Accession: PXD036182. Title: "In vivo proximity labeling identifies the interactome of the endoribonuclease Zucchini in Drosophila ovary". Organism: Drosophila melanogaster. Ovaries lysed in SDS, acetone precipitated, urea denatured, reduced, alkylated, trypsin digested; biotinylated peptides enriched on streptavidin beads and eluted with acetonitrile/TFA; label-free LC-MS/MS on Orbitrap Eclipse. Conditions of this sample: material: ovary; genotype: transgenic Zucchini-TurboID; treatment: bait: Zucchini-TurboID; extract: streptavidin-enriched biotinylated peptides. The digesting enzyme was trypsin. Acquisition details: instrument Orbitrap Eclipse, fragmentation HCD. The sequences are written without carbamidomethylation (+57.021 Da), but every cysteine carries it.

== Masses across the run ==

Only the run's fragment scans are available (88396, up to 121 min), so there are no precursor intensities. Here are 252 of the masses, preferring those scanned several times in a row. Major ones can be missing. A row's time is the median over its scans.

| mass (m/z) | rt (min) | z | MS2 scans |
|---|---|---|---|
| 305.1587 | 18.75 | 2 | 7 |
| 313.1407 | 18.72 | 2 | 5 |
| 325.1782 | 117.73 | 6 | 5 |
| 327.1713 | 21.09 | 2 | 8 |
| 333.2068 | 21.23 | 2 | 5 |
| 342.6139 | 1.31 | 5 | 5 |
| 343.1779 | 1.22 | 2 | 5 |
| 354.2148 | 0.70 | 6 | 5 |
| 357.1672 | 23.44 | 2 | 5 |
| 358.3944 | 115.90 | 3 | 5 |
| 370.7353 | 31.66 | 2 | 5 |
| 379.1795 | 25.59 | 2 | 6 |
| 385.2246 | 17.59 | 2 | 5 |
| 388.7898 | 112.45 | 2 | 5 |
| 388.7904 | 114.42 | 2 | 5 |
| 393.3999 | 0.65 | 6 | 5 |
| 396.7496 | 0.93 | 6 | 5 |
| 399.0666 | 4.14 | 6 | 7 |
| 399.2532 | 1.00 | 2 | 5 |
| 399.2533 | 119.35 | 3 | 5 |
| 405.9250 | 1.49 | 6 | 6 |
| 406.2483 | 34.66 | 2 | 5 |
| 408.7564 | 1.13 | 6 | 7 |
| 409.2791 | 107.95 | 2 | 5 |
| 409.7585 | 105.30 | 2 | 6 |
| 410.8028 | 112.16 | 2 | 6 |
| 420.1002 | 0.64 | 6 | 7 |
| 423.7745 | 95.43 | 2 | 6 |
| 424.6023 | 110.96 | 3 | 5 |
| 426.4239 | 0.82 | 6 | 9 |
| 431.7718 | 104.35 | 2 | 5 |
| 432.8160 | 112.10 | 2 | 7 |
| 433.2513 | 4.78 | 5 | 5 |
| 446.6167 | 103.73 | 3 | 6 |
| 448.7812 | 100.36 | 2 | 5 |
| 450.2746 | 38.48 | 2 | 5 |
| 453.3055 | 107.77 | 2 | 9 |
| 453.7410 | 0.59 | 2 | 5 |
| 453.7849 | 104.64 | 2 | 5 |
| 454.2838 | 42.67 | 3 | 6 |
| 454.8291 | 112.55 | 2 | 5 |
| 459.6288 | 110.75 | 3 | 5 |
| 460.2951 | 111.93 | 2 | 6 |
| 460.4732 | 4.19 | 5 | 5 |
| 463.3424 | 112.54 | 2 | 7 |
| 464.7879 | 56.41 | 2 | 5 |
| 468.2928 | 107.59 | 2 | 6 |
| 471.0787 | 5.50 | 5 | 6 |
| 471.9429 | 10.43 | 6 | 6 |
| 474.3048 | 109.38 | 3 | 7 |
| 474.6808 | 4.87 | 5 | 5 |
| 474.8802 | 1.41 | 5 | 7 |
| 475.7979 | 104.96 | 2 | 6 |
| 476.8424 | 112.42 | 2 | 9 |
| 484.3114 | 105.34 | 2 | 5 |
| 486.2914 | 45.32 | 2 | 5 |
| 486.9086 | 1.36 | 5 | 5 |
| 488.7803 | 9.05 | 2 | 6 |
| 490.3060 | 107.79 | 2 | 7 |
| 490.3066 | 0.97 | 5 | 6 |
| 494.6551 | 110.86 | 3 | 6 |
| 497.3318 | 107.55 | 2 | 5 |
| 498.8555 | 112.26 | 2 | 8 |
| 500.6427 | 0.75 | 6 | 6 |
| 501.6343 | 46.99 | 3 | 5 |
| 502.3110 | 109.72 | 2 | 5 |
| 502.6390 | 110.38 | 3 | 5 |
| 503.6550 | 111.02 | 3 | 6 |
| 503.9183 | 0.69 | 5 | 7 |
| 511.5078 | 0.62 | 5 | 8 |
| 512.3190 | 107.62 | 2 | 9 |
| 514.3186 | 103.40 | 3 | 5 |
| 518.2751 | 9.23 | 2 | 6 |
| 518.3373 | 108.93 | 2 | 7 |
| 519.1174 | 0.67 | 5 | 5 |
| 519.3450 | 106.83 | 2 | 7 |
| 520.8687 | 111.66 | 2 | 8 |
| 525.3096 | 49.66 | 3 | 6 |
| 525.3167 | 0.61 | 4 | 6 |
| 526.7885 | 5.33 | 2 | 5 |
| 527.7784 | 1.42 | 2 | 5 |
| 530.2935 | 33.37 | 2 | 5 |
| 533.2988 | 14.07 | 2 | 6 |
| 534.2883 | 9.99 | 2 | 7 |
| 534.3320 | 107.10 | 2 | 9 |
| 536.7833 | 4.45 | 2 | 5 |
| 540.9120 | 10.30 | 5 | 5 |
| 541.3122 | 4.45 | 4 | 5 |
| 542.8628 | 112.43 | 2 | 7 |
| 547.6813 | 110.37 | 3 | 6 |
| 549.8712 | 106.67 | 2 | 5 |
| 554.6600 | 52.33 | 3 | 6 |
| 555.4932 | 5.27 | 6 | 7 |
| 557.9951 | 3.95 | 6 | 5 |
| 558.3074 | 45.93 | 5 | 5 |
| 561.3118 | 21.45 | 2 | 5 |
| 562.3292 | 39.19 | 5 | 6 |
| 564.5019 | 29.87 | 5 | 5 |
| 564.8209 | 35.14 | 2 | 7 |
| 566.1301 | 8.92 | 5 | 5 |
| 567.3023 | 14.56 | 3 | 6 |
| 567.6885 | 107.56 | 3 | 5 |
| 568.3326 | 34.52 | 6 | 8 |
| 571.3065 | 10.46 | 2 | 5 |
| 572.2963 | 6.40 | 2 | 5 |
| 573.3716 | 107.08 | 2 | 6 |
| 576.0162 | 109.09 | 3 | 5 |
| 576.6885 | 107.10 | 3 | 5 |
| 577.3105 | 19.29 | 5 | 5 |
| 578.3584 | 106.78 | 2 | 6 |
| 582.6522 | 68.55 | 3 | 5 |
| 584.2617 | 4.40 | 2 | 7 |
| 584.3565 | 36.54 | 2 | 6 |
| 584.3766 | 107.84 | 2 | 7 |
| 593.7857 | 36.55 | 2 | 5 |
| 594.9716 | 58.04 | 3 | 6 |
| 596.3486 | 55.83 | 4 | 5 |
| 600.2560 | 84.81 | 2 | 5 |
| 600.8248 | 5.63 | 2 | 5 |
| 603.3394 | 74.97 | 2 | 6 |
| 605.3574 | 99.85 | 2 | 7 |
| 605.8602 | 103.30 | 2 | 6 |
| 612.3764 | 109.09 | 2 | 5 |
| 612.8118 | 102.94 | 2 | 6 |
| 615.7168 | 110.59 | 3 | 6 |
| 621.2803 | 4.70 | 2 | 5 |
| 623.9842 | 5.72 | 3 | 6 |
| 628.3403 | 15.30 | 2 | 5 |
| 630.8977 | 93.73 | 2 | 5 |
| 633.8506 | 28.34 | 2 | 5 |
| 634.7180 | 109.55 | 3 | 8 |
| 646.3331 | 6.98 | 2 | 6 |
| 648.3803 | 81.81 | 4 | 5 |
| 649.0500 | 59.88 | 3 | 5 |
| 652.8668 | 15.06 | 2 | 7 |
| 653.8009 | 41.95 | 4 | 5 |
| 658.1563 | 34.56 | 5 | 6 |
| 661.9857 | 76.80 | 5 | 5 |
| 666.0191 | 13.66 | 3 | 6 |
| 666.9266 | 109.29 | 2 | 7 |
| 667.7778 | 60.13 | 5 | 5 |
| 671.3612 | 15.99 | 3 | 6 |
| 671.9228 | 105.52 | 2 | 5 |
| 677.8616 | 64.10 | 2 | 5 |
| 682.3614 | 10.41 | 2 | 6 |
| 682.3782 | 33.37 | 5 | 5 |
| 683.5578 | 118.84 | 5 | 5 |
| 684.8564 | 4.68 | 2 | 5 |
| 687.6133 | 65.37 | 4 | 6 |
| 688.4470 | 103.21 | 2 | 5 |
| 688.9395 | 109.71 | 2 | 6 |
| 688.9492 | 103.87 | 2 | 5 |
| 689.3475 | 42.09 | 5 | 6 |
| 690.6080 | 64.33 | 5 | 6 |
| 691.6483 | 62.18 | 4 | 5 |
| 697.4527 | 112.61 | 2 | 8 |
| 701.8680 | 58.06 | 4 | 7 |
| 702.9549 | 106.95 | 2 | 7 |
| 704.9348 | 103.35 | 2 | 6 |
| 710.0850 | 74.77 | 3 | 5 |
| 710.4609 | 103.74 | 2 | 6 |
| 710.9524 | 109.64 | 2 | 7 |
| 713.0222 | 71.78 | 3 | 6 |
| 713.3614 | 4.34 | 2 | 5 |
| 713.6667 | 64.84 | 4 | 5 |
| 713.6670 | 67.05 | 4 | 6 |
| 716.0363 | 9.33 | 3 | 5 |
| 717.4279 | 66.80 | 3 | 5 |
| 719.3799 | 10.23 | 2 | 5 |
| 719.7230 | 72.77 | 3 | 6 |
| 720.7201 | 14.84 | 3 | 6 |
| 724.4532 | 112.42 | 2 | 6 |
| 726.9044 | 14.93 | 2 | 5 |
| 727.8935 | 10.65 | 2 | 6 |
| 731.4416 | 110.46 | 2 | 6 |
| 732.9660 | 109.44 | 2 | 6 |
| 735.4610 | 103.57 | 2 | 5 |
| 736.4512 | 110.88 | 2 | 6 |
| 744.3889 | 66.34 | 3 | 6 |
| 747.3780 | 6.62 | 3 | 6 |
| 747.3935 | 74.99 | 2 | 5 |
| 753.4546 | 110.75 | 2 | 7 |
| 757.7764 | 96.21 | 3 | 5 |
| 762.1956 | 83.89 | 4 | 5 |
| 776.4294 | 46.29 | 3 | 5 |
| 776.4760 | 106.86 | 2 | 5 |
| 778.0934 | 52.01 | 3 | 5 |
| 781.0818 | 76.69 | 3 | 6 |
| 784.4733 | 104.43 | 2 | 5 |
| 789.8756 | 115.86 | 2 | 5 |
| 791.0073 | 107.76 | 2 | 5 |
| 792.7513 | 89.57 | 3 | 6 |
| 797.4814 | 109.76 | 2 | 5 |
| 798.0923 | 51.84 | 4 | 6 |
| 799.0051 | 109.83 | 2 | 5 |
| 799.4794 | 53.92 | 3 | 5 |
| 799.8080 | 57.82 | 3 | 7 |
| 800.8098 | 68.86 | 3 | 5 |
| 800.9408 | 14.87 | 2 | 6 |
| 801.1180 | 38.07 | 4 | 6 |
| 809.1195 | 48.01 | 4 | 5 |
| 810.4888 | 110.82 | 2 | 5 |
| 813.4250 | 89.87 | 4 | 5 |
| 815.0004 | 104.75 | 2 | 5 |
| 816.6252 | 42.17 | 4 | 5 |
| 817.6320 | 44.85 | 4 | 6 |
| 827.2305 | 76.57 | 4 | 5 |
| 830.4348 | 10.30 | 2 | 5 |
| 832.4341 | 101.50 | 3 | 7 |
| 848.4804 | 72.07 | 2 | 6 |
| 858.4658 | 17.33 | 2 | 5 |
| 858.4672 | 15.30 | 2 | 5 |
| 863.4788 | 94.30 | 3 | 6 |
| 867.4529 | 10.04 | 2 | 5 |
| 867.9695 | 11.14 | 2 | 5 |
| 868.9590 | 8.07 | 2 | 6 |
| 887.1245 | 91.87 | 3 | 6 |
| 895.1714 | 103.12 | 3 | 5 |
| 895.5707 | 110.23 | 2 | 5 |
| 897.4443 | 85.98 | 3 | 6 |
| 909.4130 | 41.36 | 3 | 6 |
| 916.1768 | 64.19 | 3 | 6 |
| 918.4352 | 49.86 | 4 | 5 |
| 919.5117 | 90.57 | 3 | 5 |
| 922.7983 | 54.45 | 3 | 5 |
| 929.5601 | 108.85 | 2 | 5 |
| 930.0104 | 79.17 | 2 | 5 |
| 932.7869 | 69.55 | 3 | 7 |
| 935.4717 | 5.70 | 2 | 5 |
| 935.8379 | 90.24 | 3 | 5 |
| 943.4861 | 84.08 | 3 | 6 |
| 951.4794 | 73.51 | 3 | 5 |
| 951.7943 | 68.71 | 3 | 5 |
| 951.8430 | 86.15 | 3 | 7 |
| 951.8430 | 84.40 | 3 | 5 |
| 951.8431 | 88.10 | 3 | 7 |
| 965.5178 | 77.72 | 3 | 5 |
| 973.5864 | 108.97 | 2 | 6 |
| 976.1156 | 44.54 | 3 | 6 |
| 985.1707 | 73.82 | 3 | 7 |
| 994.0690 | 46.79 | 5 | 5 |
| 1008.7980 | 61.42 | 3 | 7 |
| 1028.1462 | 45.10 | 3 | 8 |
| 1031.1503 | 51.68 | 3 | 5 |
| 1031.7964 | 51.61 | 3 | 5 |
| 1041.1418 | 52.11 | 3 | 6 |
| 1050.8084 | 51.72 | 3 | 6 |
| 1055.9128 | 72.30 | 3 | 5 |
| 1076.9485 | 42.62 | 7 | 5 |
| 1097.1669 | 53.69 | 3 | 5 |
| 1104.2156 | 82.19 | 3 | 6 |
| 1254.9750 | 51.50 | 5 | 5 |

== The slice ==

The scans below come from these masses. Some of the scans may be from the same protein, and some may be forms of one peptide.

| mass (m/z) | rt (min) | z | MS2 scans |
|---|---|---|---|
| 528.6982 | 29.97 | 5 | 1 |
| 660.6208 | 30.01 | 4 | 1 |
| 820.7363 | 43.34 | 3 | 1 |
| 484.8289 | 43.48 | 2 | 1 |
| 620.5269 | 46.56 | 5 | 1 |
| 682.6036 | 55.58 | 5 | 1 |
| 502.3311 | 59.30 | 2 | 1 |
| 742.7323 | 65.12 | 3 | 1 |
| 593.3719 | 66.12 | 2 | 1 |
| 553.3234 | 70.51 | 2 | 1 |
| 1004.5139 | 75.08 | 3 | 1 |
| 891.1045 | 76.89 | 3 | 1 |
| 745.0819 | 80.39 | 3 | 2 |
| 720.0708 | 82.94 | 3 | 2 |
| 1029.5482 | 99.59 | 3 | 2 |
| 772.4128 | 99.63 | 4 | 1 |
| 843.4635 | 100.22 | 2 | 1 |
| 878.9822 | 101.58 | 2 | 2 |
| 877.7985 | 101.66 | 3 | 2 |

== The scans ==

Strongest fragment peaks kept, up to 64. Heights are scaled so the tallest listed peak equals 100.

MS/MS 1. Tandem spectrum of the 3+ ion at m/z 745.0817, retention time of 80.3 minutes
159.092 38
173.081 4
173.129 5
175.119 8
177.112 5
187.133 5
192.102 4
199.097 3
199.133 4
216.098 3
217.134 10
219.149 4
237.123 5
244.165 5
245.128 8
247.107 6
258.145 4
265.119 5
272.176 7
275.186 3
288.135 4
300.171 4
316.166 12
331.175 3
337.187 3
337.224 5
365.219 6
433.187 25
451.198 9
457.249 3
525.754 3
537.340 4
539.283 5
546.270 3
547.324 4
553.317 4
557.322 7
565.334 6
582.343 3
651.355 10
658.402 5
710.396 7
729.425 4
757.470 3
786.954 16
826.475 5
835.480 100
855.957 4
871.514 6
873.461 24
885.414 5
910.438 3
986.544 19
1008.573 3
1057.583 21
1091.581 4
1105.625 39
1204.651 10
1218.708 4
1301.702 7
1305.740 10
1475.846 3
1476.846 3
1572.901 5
Top candidate: YTWLPPGISLPHNVLALWR - 0.99
What each peak is:
Imm-W: 159.092
y1: 175.119
a2: 237.123
b2-H2O: 247.107
int. GIS: 258.145
b2: 265.119
int. WL-CO: 272.176
int. TW: 288.135
int. WL: 300.171
int. LPPG: 365.219
b3-H2O: 433.187
b3: 451.198
b4-H2O: 546.270
y9^2+: 553.317
int. PPGISL: 565.334
y5: 658.402
y13-H2O^2+: 729.425
y6: 757.470
y14^2+: 786.954
y15-H2O^2+: 826.475
y15^2+: 835.480
y7: 871.514
y8: 1008.573
y9: 1105.625
y10: 1218.708
y11: 1305.740
y13: 1475.846
y13 iso1: 1476.846
y14: 1572.901

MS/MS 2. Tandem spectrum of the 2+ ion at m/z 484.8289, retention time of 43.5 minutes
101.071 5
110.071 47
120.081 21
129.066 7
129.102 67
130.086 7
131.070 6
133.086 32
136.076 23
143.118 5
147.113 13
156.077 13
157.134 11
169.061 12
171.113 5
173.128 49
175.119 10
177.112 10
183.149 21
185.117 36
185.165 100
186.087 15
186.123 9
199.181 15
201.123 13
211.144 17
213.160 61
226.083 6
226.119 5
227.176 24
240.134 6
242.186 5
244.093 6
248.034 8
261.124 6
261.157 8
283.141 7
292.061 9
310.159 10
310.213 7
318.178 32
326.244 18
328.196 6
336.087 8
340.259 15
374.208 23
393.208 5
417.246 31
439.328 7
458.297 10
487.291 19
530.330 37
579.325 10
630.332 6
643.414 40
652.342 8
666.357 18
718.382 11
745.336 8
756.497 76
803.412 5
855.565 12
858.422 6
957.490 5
Top candidate: VLLAAQLIK - 0.35
What each peak is:
Imm-Q: 101.071
y1-H2O: 129.102
y1-NH3: 130.086
y1: 147.113
a2: 185.165
b2: 213.160
y2-H2O: 242.186
b3: 326.244
y6: 643.414
y7: 756.497

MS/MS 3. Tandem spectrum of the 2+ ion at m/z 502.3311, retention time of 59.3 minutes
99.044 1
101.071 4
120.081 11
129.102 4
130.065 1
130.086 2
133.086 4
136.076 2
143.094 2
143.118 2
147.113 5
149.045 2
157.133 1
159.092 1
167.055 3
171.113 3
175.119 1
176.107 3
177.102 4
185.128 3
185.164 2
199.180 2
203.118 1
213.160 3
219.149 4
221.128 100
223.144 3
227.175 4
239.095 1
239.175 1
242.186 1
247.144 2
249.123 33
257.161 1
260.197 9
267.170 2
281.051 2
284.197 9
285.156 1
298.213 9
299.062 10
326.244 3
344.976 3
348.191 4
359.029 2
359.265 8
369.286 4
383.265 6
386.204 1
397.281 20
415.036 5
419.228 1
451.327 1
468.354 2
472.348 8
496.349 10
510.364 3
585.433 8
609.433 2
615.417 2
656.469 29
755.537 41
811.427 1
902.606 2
Top candidate: TFVAILVLK - 0.99
What each peak is:
Imm-F: 120.081
y1-H2O: 129.102
y1-NH3: 130.086
int. VA-CO: 143.118
y1: 147.113
int. AI-CO: 157.133
int. VA: 171.113
int. AI: 185.128
int. LV-CO: 185.164
int. IL-CO: 199.180
int. LV: 213.160
int. FV-CO: 219.149
a2: 221.128
int. IL: 227.175
y2-H2O: 242.186
int. FV: 247.144
b2: 249.123
y2: 260.197
int. VAI: 284.197
int. AIL: 298.213
int. ILV: 326.244
b3: 348.191
y3: 359.265
int. VAIL: 397.281
b4: 419.228
y4: 472.348
y5: 585.433
y6: 656.469
y7: 755.537
y8: 902.606

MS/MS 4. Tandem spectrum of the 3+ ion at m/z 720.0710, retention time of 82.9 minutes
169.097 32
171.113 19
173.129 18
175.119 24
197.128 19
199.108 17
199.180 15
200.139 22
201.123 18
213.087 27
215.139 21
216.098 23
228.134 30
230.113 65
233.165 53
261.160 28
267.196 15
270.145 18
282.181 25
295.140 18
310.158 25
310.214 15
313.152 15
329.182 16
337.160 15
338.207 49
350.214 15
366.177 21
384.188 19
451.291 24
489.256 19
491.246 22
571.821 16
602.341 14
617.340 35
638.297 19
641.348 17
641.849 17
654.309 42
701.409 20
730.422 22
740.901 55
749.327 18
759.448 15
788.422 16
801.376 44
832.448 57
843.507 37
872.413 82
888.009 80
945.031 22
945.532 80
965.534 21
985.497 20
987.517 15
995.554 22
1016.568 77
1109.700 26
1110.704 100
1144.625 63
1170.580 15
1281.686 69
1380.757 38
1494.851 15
Top candidate: APTNPALIVHQAIMVLQWR - 0.99
What each peak is:
b2: 169.097
y1: 175.119
b3: 270.145
int. PAL: 282.181
int. PTN-H2O: 295.140
int. PTN: 313.152
int. HQA: 337.160
b4-H2O: 366.177
b4: 384.188
y3: 489.256
b11^2+: 571.821
y4: 602.341
y10^2+: 641.348
y10^2+ iso1: 641.849
y5: 701.409
y6: 832.448
y15^2+: 888.009
y16^2+: 945.031
y7: 945.532
y17^2+: 995.554
y8: 1016.568
y9: 1144.625
y10: 1281.686
y11: 1380.757

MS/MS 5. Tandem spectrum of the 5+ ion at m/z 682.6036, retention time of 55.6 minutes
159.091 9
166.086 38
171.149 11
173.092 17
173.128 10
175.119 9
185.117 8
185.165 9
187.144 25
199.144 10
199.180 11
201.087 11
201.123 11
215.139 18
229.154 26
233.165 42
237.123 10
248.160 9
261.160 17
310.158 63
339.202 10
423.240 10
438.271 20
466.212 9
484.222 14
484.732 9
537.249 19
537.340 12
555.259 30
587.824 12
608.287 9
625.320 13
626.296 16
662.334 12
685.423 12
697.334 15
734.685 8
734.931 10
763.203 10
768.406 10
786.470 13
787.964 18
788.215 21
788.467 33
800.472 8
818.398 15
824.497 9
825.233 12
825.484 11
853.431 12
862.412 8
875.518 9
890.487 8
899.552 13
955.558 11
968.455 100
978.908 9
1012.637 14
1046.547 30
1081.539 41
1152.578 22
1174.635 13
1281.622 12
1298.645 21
Top candidate: LFTIANQTKLPRVVGLTGVLIKGNEITNVATK - 0.60
What each peak is:
y4-NH3^2+: 201.123
a2: 233.165
y2: 248.160
b2: 261.160
y11^2+: 587.824
b18^2+: 955.558
y28^3+: 978.908
y10: 1046.547
y11: 1174.635

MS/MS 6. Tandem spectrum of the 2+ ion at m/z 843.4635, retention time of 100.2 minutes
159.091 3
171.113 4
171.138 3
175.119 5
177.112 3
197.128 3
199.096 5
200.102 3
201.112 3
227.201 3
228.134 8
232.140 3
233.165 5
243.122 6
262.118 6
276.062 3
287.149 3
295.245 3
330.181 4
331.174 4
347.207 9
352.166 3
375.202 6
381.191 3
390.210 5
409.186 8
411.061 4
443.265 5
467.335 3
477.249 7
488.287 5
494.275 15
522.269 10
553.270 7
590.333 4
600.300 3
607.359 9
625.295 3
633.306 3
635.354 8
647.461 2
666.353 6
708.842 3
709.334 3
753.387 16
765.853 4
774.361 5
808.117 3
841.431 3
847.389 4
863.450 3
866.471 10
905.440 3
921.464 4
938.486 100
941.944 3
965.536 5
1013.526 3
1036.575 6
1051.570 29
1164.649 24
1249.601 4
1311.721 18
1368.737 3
Top candidate: IGGFFLLPAVYFWR - 0.99
What each peak is:
Imm-W: 159.091
b2: 171.113
y1: 175.119
b3: 228.134
int. GGF: 262.118
a4: 347.207
int. GFF: 352.166
b4: 375.202
int. GGFF: 409.186
a5: 494.275
b5: 522.269
a6: 607.359
b6: 635.354
y6: 841.431
y7-NH3: 921.464
y7: 938.486
y8: 1051.570
y9: 1164.649
y10: 1311.721

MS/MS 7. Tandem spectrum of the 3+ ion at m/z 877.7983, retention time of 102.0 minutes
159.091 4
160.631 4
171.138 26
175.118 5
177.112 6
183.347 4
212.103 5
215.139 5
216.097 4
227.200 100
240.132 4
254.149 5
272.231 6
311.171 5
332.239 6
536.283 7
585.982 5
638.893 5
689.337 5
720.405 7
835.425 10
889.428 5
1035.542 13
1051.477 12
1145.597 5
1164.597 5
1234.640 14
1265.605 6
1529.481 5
Top candidate: TCPNVLILATSNLAQSIDLAFVDR - 0.90
What each peak is:
y1: 175.118
int. PNV: 311.171
y4: 536.283
y6: 720.405
y7: 835.425
y9: 1035.542
y10-H2O: 1145.597
y11: 1234.640

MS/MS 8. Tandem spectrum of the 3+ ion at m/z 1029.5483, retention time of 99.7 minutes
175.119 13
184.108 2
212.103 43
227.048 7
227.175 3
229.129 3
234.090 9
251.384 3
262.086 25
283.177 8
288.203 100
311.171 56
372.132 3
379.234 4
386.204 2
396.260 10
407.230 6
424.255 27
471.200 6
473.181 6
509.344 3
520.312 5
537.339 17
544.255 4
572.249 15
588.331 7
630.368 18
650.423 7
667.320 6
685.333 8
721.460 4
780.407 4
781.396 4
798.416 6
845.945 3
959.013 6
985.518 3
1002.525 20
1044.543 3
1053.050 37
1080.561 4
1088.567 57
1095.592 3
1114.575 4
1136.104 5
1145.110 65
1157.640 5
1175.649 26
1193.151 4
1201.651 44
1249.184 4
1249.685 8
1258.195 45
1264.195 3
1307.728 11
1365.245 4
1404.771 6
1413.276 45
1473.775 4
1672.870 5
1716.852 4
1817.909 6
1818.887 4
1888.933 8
Top candidate: TCPNVLILATSNLAQSIDLAFVDRADIR - 0.90
What each peak is:
y1: 175.119
int. PN-CO: 184.108
int. PN: 212.103
int. LI: 227.175
a2: 234.090
b2: 262.086
y2: 288.203
int. PNV: 311.171
int. CPN: 372.132
y3-NH3: 386.204
int. PNVL: 424.255
int. CPNV: 471.200
b4: 473.181
int. PNVLI: 537.339
a5: 544.255
b5: 572.249
y10^2+: 588.331
y5: 630.368
int. PNVLIL: 650.423
b6-H2O: 667.320
b6: 685.333
b7-H2O: 780.407
b7-NH3: 781.396
b7: 798.416
y17^2+: 959.013
y18^2+: 1002.525
y19^2+: 1053.050
y20^2+: 1088.567
y21-H2O^2+: 1136.104
y21^2+: 1145.110
y10-H2O: 1157.640
y10: 1175.649
y22-NH3^2+: 1193.151
y22^2+: 1201.651
y23-H2O^2+: 1249.184
y23-NH3^2+: 1249.685
y23^2+: 1258.195
y24^2+: 1307.728
y26-NH3^2+: 1404.771
y26^2+: 1413.276
y13-NH3: 1473.775
y15-NH3: 1672.870

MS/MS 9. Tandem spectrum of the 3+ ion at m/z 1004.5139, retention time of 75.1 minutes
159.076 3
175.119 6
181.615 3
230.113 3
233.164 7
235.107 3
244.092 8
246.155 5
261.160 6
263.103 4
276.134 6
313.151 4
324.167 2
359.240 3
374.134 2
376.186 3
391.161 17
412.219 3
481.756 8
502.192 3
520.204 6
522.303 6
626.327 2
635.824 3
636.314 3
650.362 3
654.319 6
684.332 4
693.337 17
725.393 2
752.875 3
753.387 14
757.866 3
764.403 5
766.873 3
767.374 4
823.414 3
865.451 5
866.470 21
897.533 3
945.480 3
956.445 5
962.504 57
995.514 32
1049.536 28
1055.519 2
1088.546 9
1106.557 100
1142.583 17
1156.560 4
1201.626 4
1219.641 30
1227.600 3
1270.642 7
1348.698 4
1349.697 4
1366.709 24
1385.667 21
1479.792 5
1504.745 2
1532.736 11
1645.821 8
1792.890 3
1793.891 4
Top candidate: SAATVSHVLEFQDFLFLGSPTNQYLAR - 0.99
What each peak is:
b2: 159.076
y1: 175.119
b3: 230.113
int. FL-CO: 233.164
int. DF-CO: 235.107
int. QD: 244.092
y2: 246.155
int. FL: 261.160
int. DF: 263.103
int. FQ: 276.134
b4-H2O: 313.151
int. VSH: 324.167
y3: 359.240
int. DFL: 376.186
int. FQD: 391.161
b5-H2O: 412.219
y8^2+: 481.756
int. EFQD: 520.204
y4: 522.303
a7: 626.327
b12^2+: 635.824
b7-H2O: 636.314
y5: 650.362
b7: 654.319
b13-H2O^2+: 684.332
b13^2+: 693.337
a8: 725.393
b8: 753.387
b14-H2O^2+: 757.866
y6: 764.403
b14^2+: 766.873
b14^2+ iso1: 767.374
b15^2+: 823.414
y7: 865.451
b9: 866.470
y8-NH3: 945.480
y8: 962.504
b10: 995.514
y9: 1049.536
y10-H2O: 1088.546
y10: 1106.557
b11: 1142.583
y11-H2O: 1201.626
y11: 1219.641
b12: 1270.642
y12-H2O: 1348.698
y12-H2O iso1: 1349.697
y12: 1366.709
b13: 1385.667
y13: 1479.792
a14: 1504.745
b14: 1532.736
b15: 1645.821
b16: 1792.890
b16 iso1: 1793.891

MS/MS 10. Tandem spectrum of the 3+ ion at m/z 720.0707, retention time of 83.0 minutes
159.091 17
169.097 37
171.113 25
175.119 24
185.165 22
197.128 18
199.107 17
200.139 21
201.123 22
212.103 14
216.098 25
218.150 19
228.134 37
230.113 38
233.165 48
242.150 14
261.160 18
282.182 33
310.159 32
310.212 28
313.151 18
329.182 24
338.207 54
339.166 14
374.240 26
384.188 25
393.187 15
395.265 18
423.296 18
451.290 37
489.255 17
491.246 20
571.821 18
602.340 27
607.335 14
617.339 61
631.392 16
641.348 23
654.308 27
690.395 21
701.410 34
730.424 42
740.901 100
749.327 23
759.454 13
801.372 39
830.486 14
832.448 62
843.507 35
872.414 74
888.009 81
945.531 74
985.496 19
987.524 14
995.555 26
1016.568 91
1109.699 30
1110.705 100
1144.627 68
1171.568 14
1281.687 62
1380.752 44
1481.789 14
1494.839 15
The same precursor as scan 4 and at about the same time. Recurring here: scan 4's y7, y8, y9, y10, y10^2+, y11, y15^2+ and y17^2+.
Top candidate: APTNPALIVHQAIMVLQWR - 0.99
What each peak is:
Imm-W: 159.091
b2: 169.097
y1: 175.119
a3: 242.150
int. PAL: 282.182
int. PTN: 313.151
b4: 384.188
int. PALI: 395.265
y3: 489.255
b11^2+: 571.821
y4: 602.340
b12^2+: 607.335
int. PALIVH: 631.392
y10^2+: 641.348
y5: 701.410
y6: 832.448
y15^2+: 888.009
y7: 945.531
y17^2+: 995.555
y8: 1016.568
y9: 1144.627
y10: 1281.687
y11: 1380.752

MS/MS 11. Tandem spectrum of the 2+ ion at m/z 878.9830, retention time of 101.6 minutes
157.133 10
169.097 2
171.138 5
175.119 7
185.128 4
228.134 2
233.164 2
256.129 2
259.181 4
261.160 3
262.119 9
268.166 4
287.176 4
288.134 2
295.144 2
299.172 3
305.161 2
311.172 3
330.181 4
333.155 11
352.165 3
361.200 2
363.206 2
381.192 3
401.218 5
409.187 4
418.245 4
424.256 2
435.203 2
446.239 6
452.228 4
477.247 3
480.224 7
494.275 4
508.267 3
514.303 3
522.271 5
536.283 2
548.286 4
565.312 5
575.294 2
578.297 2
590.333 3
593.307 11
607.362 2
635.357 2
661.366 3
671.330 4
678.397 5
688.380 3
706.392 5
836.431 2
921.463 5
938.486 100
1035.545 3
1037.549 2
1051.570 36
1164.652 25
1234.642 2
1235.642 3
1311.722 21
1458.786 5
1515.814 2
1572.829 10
Against scan 6, the neutral mass is about 71.04 Da heavier. The peaks in common include scan 6's y1, y7, y8, y9 and y10. Moved by the same mass: scan 6's b3 to 299.172 (b4 here), b4 to 446.239 (b5 here), b5 to 593.307 (b6 here), b6 to 706.392 (b7 here).
Top candidate: AIGGFFLLPAVYFWR - 0.99
What each peak is:
a2: 157.133
int. PA: 169.097
y1: 175.119
b2: 185.128
int. IGG: 228.134
int. FL-CO: 233.164
int. FL: 261.160
int. GGF: 262.119
int. PAV: 268.166
int. FF: 295.144
b4: 299.172
int. GFF: 352.165
y2: 361.200
int. GGFF: 409.187
a5: 418.245
b5: 446.239
y3: 508.267
a6: 565.312
b6-H2O: 575.294
int. PAVYF: 578.297
b6: 593.307
y4: 671.330
a7: 678.397
b7-H2O: 688.380
b7: 706.392
y7-NH3: 921.463
y7: 938.486
y8: 1051.570
y9: 1164.652
y10: 1311.722
y11: 1458.786
y12: 1515.814
y13: 1572.829

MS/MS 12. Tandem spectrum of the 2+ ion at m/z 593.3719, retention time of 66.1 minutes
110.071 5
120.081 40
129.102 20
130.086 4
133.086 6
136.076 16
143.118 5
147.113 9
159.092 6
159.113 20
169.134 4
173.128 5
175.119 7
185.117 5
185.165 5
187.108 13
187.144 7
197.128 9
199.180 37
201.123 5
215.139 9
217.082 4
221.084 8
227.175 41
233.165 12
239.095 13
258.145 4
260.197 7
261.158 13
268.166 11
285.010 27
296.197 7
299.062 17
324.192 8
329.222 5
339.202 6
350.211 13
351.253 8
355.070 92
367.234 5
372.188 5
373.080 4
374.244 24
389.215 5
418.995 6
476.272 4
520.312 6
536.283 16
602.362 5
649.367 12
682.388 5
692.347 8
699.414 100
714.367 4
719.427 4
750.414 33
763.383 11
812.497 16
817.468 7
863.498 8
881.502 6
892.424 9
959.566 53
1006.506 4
Top candidate: LIFLPSILNR - 0.99
What each peak is:
Imm-F: 120.081
y1: 175.119
a2: 199.180
b2: 227.175
y6^2+: 350.211
b3: 374.244
y5: 602.362
y6-NH3: 682.388
y6: 699.414
y7: 812.497
y8: 959.566
Another precursor seems to contribute: SVAPVAVFIEASETDLK (3+), giving y1 147.113, b2 187.108, b3 258.145, y2 260.197, y4 476.272, y6 692.347, y7 763.383, y8 892.424

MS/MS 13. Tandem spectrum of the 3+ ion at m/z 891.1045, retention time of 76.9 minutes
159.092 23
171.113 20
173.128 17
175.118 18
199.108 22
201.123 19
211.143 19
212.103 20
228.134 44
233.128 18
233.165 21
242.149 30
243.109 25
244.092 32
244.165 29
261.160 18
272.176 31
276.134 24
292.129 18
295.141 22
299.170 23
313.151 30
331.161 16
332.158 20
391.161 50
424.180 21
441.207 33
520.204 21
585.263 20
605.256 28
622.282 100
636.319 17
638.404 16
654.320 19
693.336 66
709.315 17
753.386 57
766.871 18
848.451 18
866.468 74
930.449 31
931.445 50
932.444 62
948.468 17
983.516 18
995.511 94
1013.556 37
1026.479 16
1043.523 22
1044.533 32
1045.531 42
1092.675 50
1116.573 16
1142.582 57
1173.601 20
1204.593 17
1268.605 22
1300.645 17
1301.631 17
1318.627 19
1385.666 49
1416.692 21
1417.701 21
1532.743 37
Compared with scan 9, this peptide measures about 340.23 Da lighter. Shared peaks include scan 9's b8, b9, b10, b11, b13, b13^2+, b14 and b14^2+. Shifted by that mass: scan 9's y6 to 424.180 (y3 here), y8 to 622.282 (y5 here), y9 to 709.315 (y6 here), y12 to 1026.479 (y9 here).
Top candidate: SAATVSHVLEFQDFLFLGSPTNQY - 0.99
What each peak is:
b3-H2O: 212.103
y2-H2O: 292.129
b4-H2O: 313.151
b4: 331.161
int. FQD: 391.161
y3: 424.180
int. PTNQ: 441.207
int. EFQD: 520.204
y5-NH3: 605.256
y5: 622.282
b7: 654.320
b13^2+: 693.336
y6: 709.315
b8: 753.386
b14^2+: 766.871
b9-H2O: 848.451
b9: 866.468
b10: 995.511
y9: 1026.479
b11: 1142.582
b13: 1385.666
b14: 1532.743

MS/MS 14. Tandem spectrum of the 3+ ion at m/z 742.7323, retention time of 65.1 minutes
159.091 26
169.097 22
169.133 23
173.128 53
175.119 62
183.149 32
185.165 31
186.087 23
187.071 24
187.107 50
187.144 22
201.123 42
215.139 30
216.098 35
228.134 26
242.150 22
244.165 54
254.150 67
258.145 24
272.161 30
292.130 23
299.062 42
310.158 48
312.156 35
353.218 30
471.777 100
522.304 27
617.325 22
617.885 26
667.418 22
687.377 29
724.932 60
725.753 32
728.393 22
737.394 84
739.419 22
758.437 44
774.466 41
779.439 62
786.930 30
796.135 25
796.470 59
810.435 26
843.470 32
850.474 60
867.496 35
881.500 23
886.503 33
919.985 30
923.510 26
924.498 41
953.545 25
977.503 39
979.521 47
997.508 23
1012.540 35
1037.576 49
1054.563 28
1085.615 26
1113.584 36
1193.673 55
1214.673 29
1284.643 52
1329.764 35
Top candidate: (pyro)-QLCRLVGITMEVRGLENVR - 0.99
What each peak is:
y1: 175.119
int. GIT-H2O: 254.150
int. GIT: 272.161
y8^2+: 471.777
y6: 687.377
y13-H2O^2+: 728.393
y13^2+: 737.394
y14^2+: 786.930
b7: 810.435
y7: 843.470
b16^2+: 919.985
b8: 923.510
y9-NH3: 1054.563
b11: 1284.643

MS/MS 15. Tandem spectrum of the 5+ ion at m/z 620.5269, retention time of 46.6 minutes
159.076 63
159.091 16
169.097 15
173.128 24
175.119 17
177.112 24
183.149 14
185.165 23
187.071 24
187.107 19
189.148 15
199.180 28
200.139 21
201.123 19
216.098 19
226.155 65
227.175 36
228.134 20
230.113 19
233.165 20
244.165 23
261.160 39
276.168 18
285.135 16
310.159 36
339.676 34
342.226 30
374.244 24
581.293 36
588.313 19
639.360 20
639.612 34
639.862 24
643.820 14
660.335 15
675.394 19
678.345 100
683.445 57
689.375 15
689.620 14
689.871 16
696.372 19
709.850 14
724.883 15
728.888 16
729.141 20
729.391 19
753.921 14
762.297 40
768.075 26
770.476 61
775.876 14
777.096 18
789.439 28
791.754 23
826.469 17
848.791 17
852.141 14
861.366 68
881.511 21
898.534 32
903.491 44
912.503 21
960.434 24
Top candidate: DANEDPKFVKMFVAKLQAYPKPPYSSK - 0.90
What each peak is:
a2: 159.076
b2: 187.071
y6^2+: 339.676
y5: 581.293
y6-H2O: 660.335
y6: 678.345
y12^2+: 689.871
y13^2+: 753.921
y20^3+: 777.096
y14^2+: 789.439
y22^3+: 852.141
y8: 903.491
y16^2+: 912.503

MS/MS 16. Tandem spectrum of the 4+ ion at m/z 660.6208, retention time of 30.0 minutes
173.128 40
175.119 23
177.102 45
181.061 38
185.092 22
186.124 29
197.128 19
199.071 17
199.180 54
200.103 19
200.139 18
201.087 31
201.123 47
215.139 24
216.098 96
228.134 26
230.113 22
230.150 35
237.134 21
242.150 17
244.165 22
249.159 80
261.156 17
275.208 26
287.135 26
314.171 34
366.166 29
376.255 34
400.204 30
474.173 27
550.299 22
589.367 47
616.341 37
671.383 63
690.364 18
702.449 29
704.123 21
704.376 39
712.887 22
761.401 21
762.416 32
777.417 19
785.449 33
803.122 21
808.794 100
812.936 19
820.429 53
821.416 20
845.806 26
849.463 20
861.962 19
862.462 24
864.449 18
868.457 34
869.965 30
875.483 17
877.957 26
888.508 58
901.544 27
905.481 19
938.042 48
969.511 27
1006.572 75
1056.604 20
Top candidate: SQAELVHVYSLRNAAVAQINVTKK - 0.99
What each peak is:
y5^3+: 197.128
b2-NH3: 199.071
b2: 216.098
int. AAV: 242.150
y2: 275.208
b3: 287.135
int. AEL: 314.171
y3: 376.255
y5: 589.367
y18^3+: 671.383
y6: 702.449
y22^3+: 808.794
b15^2+: 820.429
b8: 864.449
b16^2+: 869.965
y16^2+: 888.508
y8: 901.544
b17^2+: 905.481
y17^2+: 938.042
b18^2+: 969.511
y18^2+: 1006.572

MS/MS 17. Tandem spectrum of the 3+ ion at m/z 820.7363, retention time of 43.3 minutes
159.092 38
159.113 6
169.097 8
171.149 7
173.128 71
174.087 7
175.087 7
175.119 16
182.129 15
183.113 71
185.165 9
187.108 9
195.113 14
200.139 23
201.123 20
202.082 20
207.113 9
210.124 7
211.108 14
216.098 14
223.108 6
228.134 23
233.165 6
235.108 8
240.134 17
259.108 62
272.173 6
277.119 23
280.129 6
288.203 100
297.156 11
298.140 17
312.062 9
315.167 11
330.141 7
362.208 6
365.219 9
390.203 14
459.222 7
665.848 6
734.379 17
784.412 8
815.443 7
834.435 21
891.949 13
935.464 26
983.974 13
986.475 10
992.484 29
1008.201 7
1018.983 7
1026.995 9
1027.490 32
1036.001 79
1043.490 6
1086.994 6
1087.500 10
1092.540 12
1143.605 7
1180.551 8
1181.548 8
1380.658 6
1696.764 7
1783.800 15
Top candidate: (ac)-SFLSNSDTVHVEVCLRGNDLR - 0.99
What each peak is:
int. LS-CO: 173.128
int. SN-CO: 174.087
y1: 175.119
int. LS-H2O: 183.113
int. LS: 201.123
int. SN: 202.082
b2-H2O: 259.108
b2: 277.119
y2: 288.203
int. LSN-H2O: 297.156
int. LSN: 315.167
a3: 362.208
b3: 390.203
b4-H2O: 459.222
y11^2+: 665.848
y12^2+: 734.379
y14^2+: 834.435
y15^2+: 891.949
y16^2+: 935.464
y17-NH3^2+: 983.974
y8-NH3: 986.475
y17^2+: 992.484
y18-H2O^2+: 1026.995
y18-NH3^2+: 1027.490
y18^2+: 1036.001
b19^2+: 1086.994
b19^2+ iso1: 1087.500
y19^2+: 1092.540

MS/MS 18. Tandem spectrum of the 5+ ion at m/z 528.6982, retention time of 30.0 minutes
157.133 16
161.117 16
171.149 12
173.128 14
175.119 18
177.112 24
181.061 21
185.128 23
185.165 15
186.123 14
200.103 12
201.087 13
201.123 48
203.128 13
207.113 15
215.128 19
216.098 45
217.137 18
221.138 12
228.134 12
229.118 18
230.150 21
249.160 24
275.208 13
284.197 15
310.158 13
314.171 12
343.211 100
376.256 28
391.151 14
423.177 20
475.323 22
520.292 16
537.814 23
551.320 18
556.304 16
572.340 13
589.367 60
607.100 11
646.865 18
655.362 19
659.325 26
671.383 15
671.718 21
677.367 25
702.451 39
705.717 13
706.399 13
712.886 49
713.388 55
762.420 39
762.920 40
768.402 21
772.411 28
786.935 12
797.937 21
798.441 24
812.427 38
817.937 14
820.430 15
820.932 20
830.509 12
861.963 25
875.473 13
The same neutral mass as scan 16, at another charge and at about the same time. Recurring here: scan 16's b2, b15^2+, y2, y3, y5, y6 and y18^3+.
Top candidate: SQAELVHVYSLRNAAVAQINVTKK - 0.90
What each peak is:
b2: 216.098
y2: 275.208
int. AEL: 314.171
y3: 376.256
y4: 475.323
y5-NH3: 572.340
y5: 589.367
y18^3+: 671.383
y18^3+ iso1: 671.718
y6: 702.451
b15^2+: 820.430
b15^2+ iso1: 820.932
y7: 830.509

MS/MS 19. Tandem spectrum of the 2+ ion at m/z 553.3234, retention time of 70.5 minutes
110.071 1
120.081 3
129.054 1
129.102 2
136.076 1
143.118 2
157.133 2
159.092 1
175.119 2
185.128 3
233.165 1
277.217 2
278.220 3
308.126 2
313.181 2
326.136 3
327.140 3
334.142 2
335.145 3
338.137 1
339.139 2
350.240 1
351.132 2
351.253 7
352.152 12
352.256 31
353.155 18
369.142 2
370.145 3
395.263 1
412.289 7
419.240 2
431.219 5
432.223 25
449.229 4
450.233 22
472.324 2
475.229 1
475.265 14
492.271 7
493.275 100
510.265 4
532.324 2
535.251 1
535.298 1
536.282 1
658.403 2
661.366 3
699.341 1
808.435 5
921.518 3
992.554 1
Top candidate: LALFELPFR - 0.90
What each peak is:
Imm-F: 120.081
a2: 157.133
y1: 175.119
b2: 185.128
y3: 419.240
y4: 532.324
y5: 661.366
y6: 808.435
y7: 921.518
y8: 992.554

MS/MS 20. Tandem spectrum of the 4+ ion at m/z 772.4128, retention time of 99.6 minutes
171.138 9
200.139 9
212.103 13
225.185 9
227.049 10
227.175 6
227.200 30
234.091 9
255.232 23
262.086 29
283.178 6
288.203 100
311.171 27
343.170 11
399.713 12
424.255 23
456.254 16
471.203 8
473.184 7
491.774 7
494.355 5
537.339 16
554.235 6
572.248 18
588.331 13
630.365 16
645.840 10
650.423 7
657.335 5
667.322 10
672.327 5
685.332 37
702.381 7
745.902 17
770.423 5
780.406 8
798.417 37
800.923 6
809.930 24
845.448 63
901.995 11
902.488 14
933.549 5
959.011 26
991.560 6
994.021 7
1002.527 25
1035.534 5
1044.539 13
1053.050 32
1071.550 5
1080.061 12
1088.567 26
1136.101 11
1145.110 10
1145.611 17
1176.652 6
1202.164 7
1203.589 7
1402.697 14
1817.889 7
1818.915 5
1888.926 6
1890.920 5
The same neutral mass as scan 8, at another charge and at about the same time. The peaks in common include scan 8's y2, y5, y10^2+, y17^2+, y18^2+, y19^2+, y20^2+ and y21^2+.
Top candidate: TCPNVLILATSNLAQSIDLAFVDRADIR - 0.99
What each peak is:
int. PN: 212.103
int. LI: 227.175
a2: 234.091
b2: 262.086
y2: 288.203
int. PNV: 311.171
int. DRA: 343.170
int. PNVL: 424.255
y4-H2O: 456.254
int. CPNV: 471.203
b4: 473.184
int. PNVLI: 537.339
b5-H2O: 554.235
b5: 572.248
y10^2+: 588.331
y5: 630.365
y11^2+: 645.840
int. PNVLIL: 650.423
a6: 657.335
b6-H2O: 667.322
b6: 685.332
y12^2+: 702.381
y13^2+: 745.902
a7: 770.423
b7-H2O: 780.406
b7: 798.417
y14-H2O^2+: 800.923
y14^2+: 809.930
y15^2+: 845.448
y16^2+: 901.995
y16^2+ iso1: 902.488
y17^2+: 959.011
y18-NH3^2+: 994.021
y18^2+: 1002.527
y19^2+: 1053.050
y20-NH3^2+: 1080.061
y20^2+: 1088.567
y21-H2O^2+: 1136.101
y21^2+: 1145.110
y21^2+ iso1: 1145.611

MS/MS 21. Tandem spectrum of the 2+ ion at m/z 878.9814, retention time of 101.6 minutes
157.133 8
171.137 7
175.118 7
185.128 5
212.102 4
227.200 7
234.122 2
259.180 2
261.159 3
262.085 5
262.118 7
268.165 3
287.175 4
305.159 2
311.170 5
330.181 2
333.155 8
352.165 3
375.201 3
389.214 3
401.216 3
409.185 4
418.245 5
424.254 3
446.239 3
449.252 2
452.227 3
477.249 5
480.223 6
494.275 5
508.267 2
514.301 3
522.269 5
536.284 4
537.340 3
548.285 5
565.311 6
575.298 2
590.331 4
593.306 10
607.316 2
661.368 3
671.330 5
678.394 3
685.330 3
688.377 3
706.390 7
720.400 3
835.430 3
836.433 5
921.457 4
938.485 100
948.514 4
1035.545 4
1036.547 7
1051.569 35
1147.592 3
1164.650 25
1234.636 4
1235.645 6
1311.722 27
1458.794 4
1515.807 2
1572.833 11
Same precursor as scan 11 and at about the same time. Recurring here: scan 11's y4, y7, y8, y9, y10, y11, y12 and y13.
Top candidate: AIGGFFLLPAVYFWR - 0.99
What each peak is:
a2: 157.133
y1: 175.118
b2: 185.128
int. FL: 261.159
int. GGF: 262.118
int. PAV: 268.165
int. GFF: 352.165
int. IGGF: 375.201
int. GGFF: 409.185
a5: 418.245
b5: 446.239
y3: 508.267
a6: 565.311
b6-H2O: 575.298
b6: 593.306
y4: 671.330
a7: 678.394
b7-H2O: 688.377
b7: 706.390
y7-NH3: 921.457
y7: 938.485
y8: 1051.569
y9: 1164.650
y10: 1311.722
y11: 1458.794
y12: 1515.807
y13: 1572.833
Another precursor seems to contribute: TCPNVLILATSNLAQSIDLAFVDR (3+), giving b2 262.085, y3 389.214, y4 536.284, y5 607.316, b6 685.330, y6 720.400, y7 835.430, y8 948.514, y9 1035.545, y11 1234.636

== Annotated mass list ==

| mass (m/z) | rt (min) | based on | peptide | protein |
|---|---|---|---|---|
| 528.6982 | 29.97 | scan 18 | SQAELVHVYSLRNAAVAQINVTKK | Tom70 |
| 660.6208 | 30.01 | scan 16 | SQAELVHVYSLRNAAVAQINVTKK | Tom70 |
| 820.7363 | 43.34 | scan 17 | (ac)-SFLSNSDTVHVEVCLRGNDLR | pch2 |
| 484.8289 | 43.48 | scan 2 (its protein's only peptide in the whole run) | VLLAAQLIK (only a guess) | Ser, if the peptide is right (rests on one peptide) |
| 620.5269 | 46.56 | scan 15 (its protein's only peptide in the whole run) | DANEDPKFVKMFVAKLQAYPKPPYSSK | wus (rests on one peptide) |
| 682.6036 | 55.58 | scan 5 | LFTIANQTKLPRVVGLTGVLIKGNEITNVATK (uncertain) | Dcr-2, if the peptide is right |
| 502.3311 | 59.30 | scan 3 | TFVAILVLK | Dcr-2 |
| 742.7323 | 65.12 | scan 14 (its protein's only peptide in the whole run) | (pyro)-QLCRLVGITMEVRGLENVR | Agpat2 (rests on one peptide) |
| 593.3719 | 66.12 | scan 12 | LIFLPSILNR | Dcr-2 |
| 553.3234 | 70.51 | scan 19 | LALFELPFR | Hmu |
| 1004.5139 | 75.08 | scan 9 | SAATVSHVLEFQDFLFLGSPTNQYLAR | Hmu |
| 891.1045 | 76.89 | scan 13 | SAATVSHVLEFQDFLFLGSPTNQY | Hmu |
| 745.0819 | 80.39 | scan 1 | YTWLPPGISLPHNVLALWR | Dcr-2 |
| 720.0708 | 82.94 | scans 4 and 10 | APTNPALIVHQAIMVLQWR | Tom70 |
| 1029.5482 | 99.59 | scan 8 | TCPNVLILATSNLAQSIDLAFVDRADIR | pch2 |
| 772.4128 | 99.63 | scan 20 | TCPNVLILATSNLAQSIDLAFVDRADIR | pch2 |
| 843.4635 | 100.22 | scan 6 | IGGFFLLPAVYFWR | RE54691p (Q9W1F5) |
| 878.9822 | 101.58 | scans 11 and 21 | AIGGFFLLPAVYFWR | RE54691p (Q9W1F5) |
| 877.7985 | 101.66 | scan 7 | TCPNVLILATSNLAQSIDLAFVDR | pch2 |

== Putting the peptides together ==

- Scans 1, 3 and 12: 3 peptides of Endoribonuclease Dcr-2 (Dcr-2, A1ZAW0). These scans cover residues 35-43, 989-998 and 1275-1293 of its 1722 residues. Scan 5 may belong here too.
- Scans 4, 10, 16 and 18: 2 peptides of RE66761p (Tom70, Q8MT29). These scans cover residues 473-491 and 544-567 of its 589 residues.
- Scans 6, 11 and 21: 2 peptides of RE54691p (Dmel\CG3803, Q9W1F5). These scans cover residues 136-150 of its 393 residues.
- Scans 7, 8, 17 and 20: 3 peptides of LD24646p (pch2, Q8SX76). These scans cover residues 2-22 and 282-309 of its 421 residues.
- Scans 9, 13 and 19: 3 peptides of Adipocyte plasma membrane-associated protein Hemomucin (Hmu, Q9VB46). These scans cover residues 318-326 and 379-405 of its 579 residues.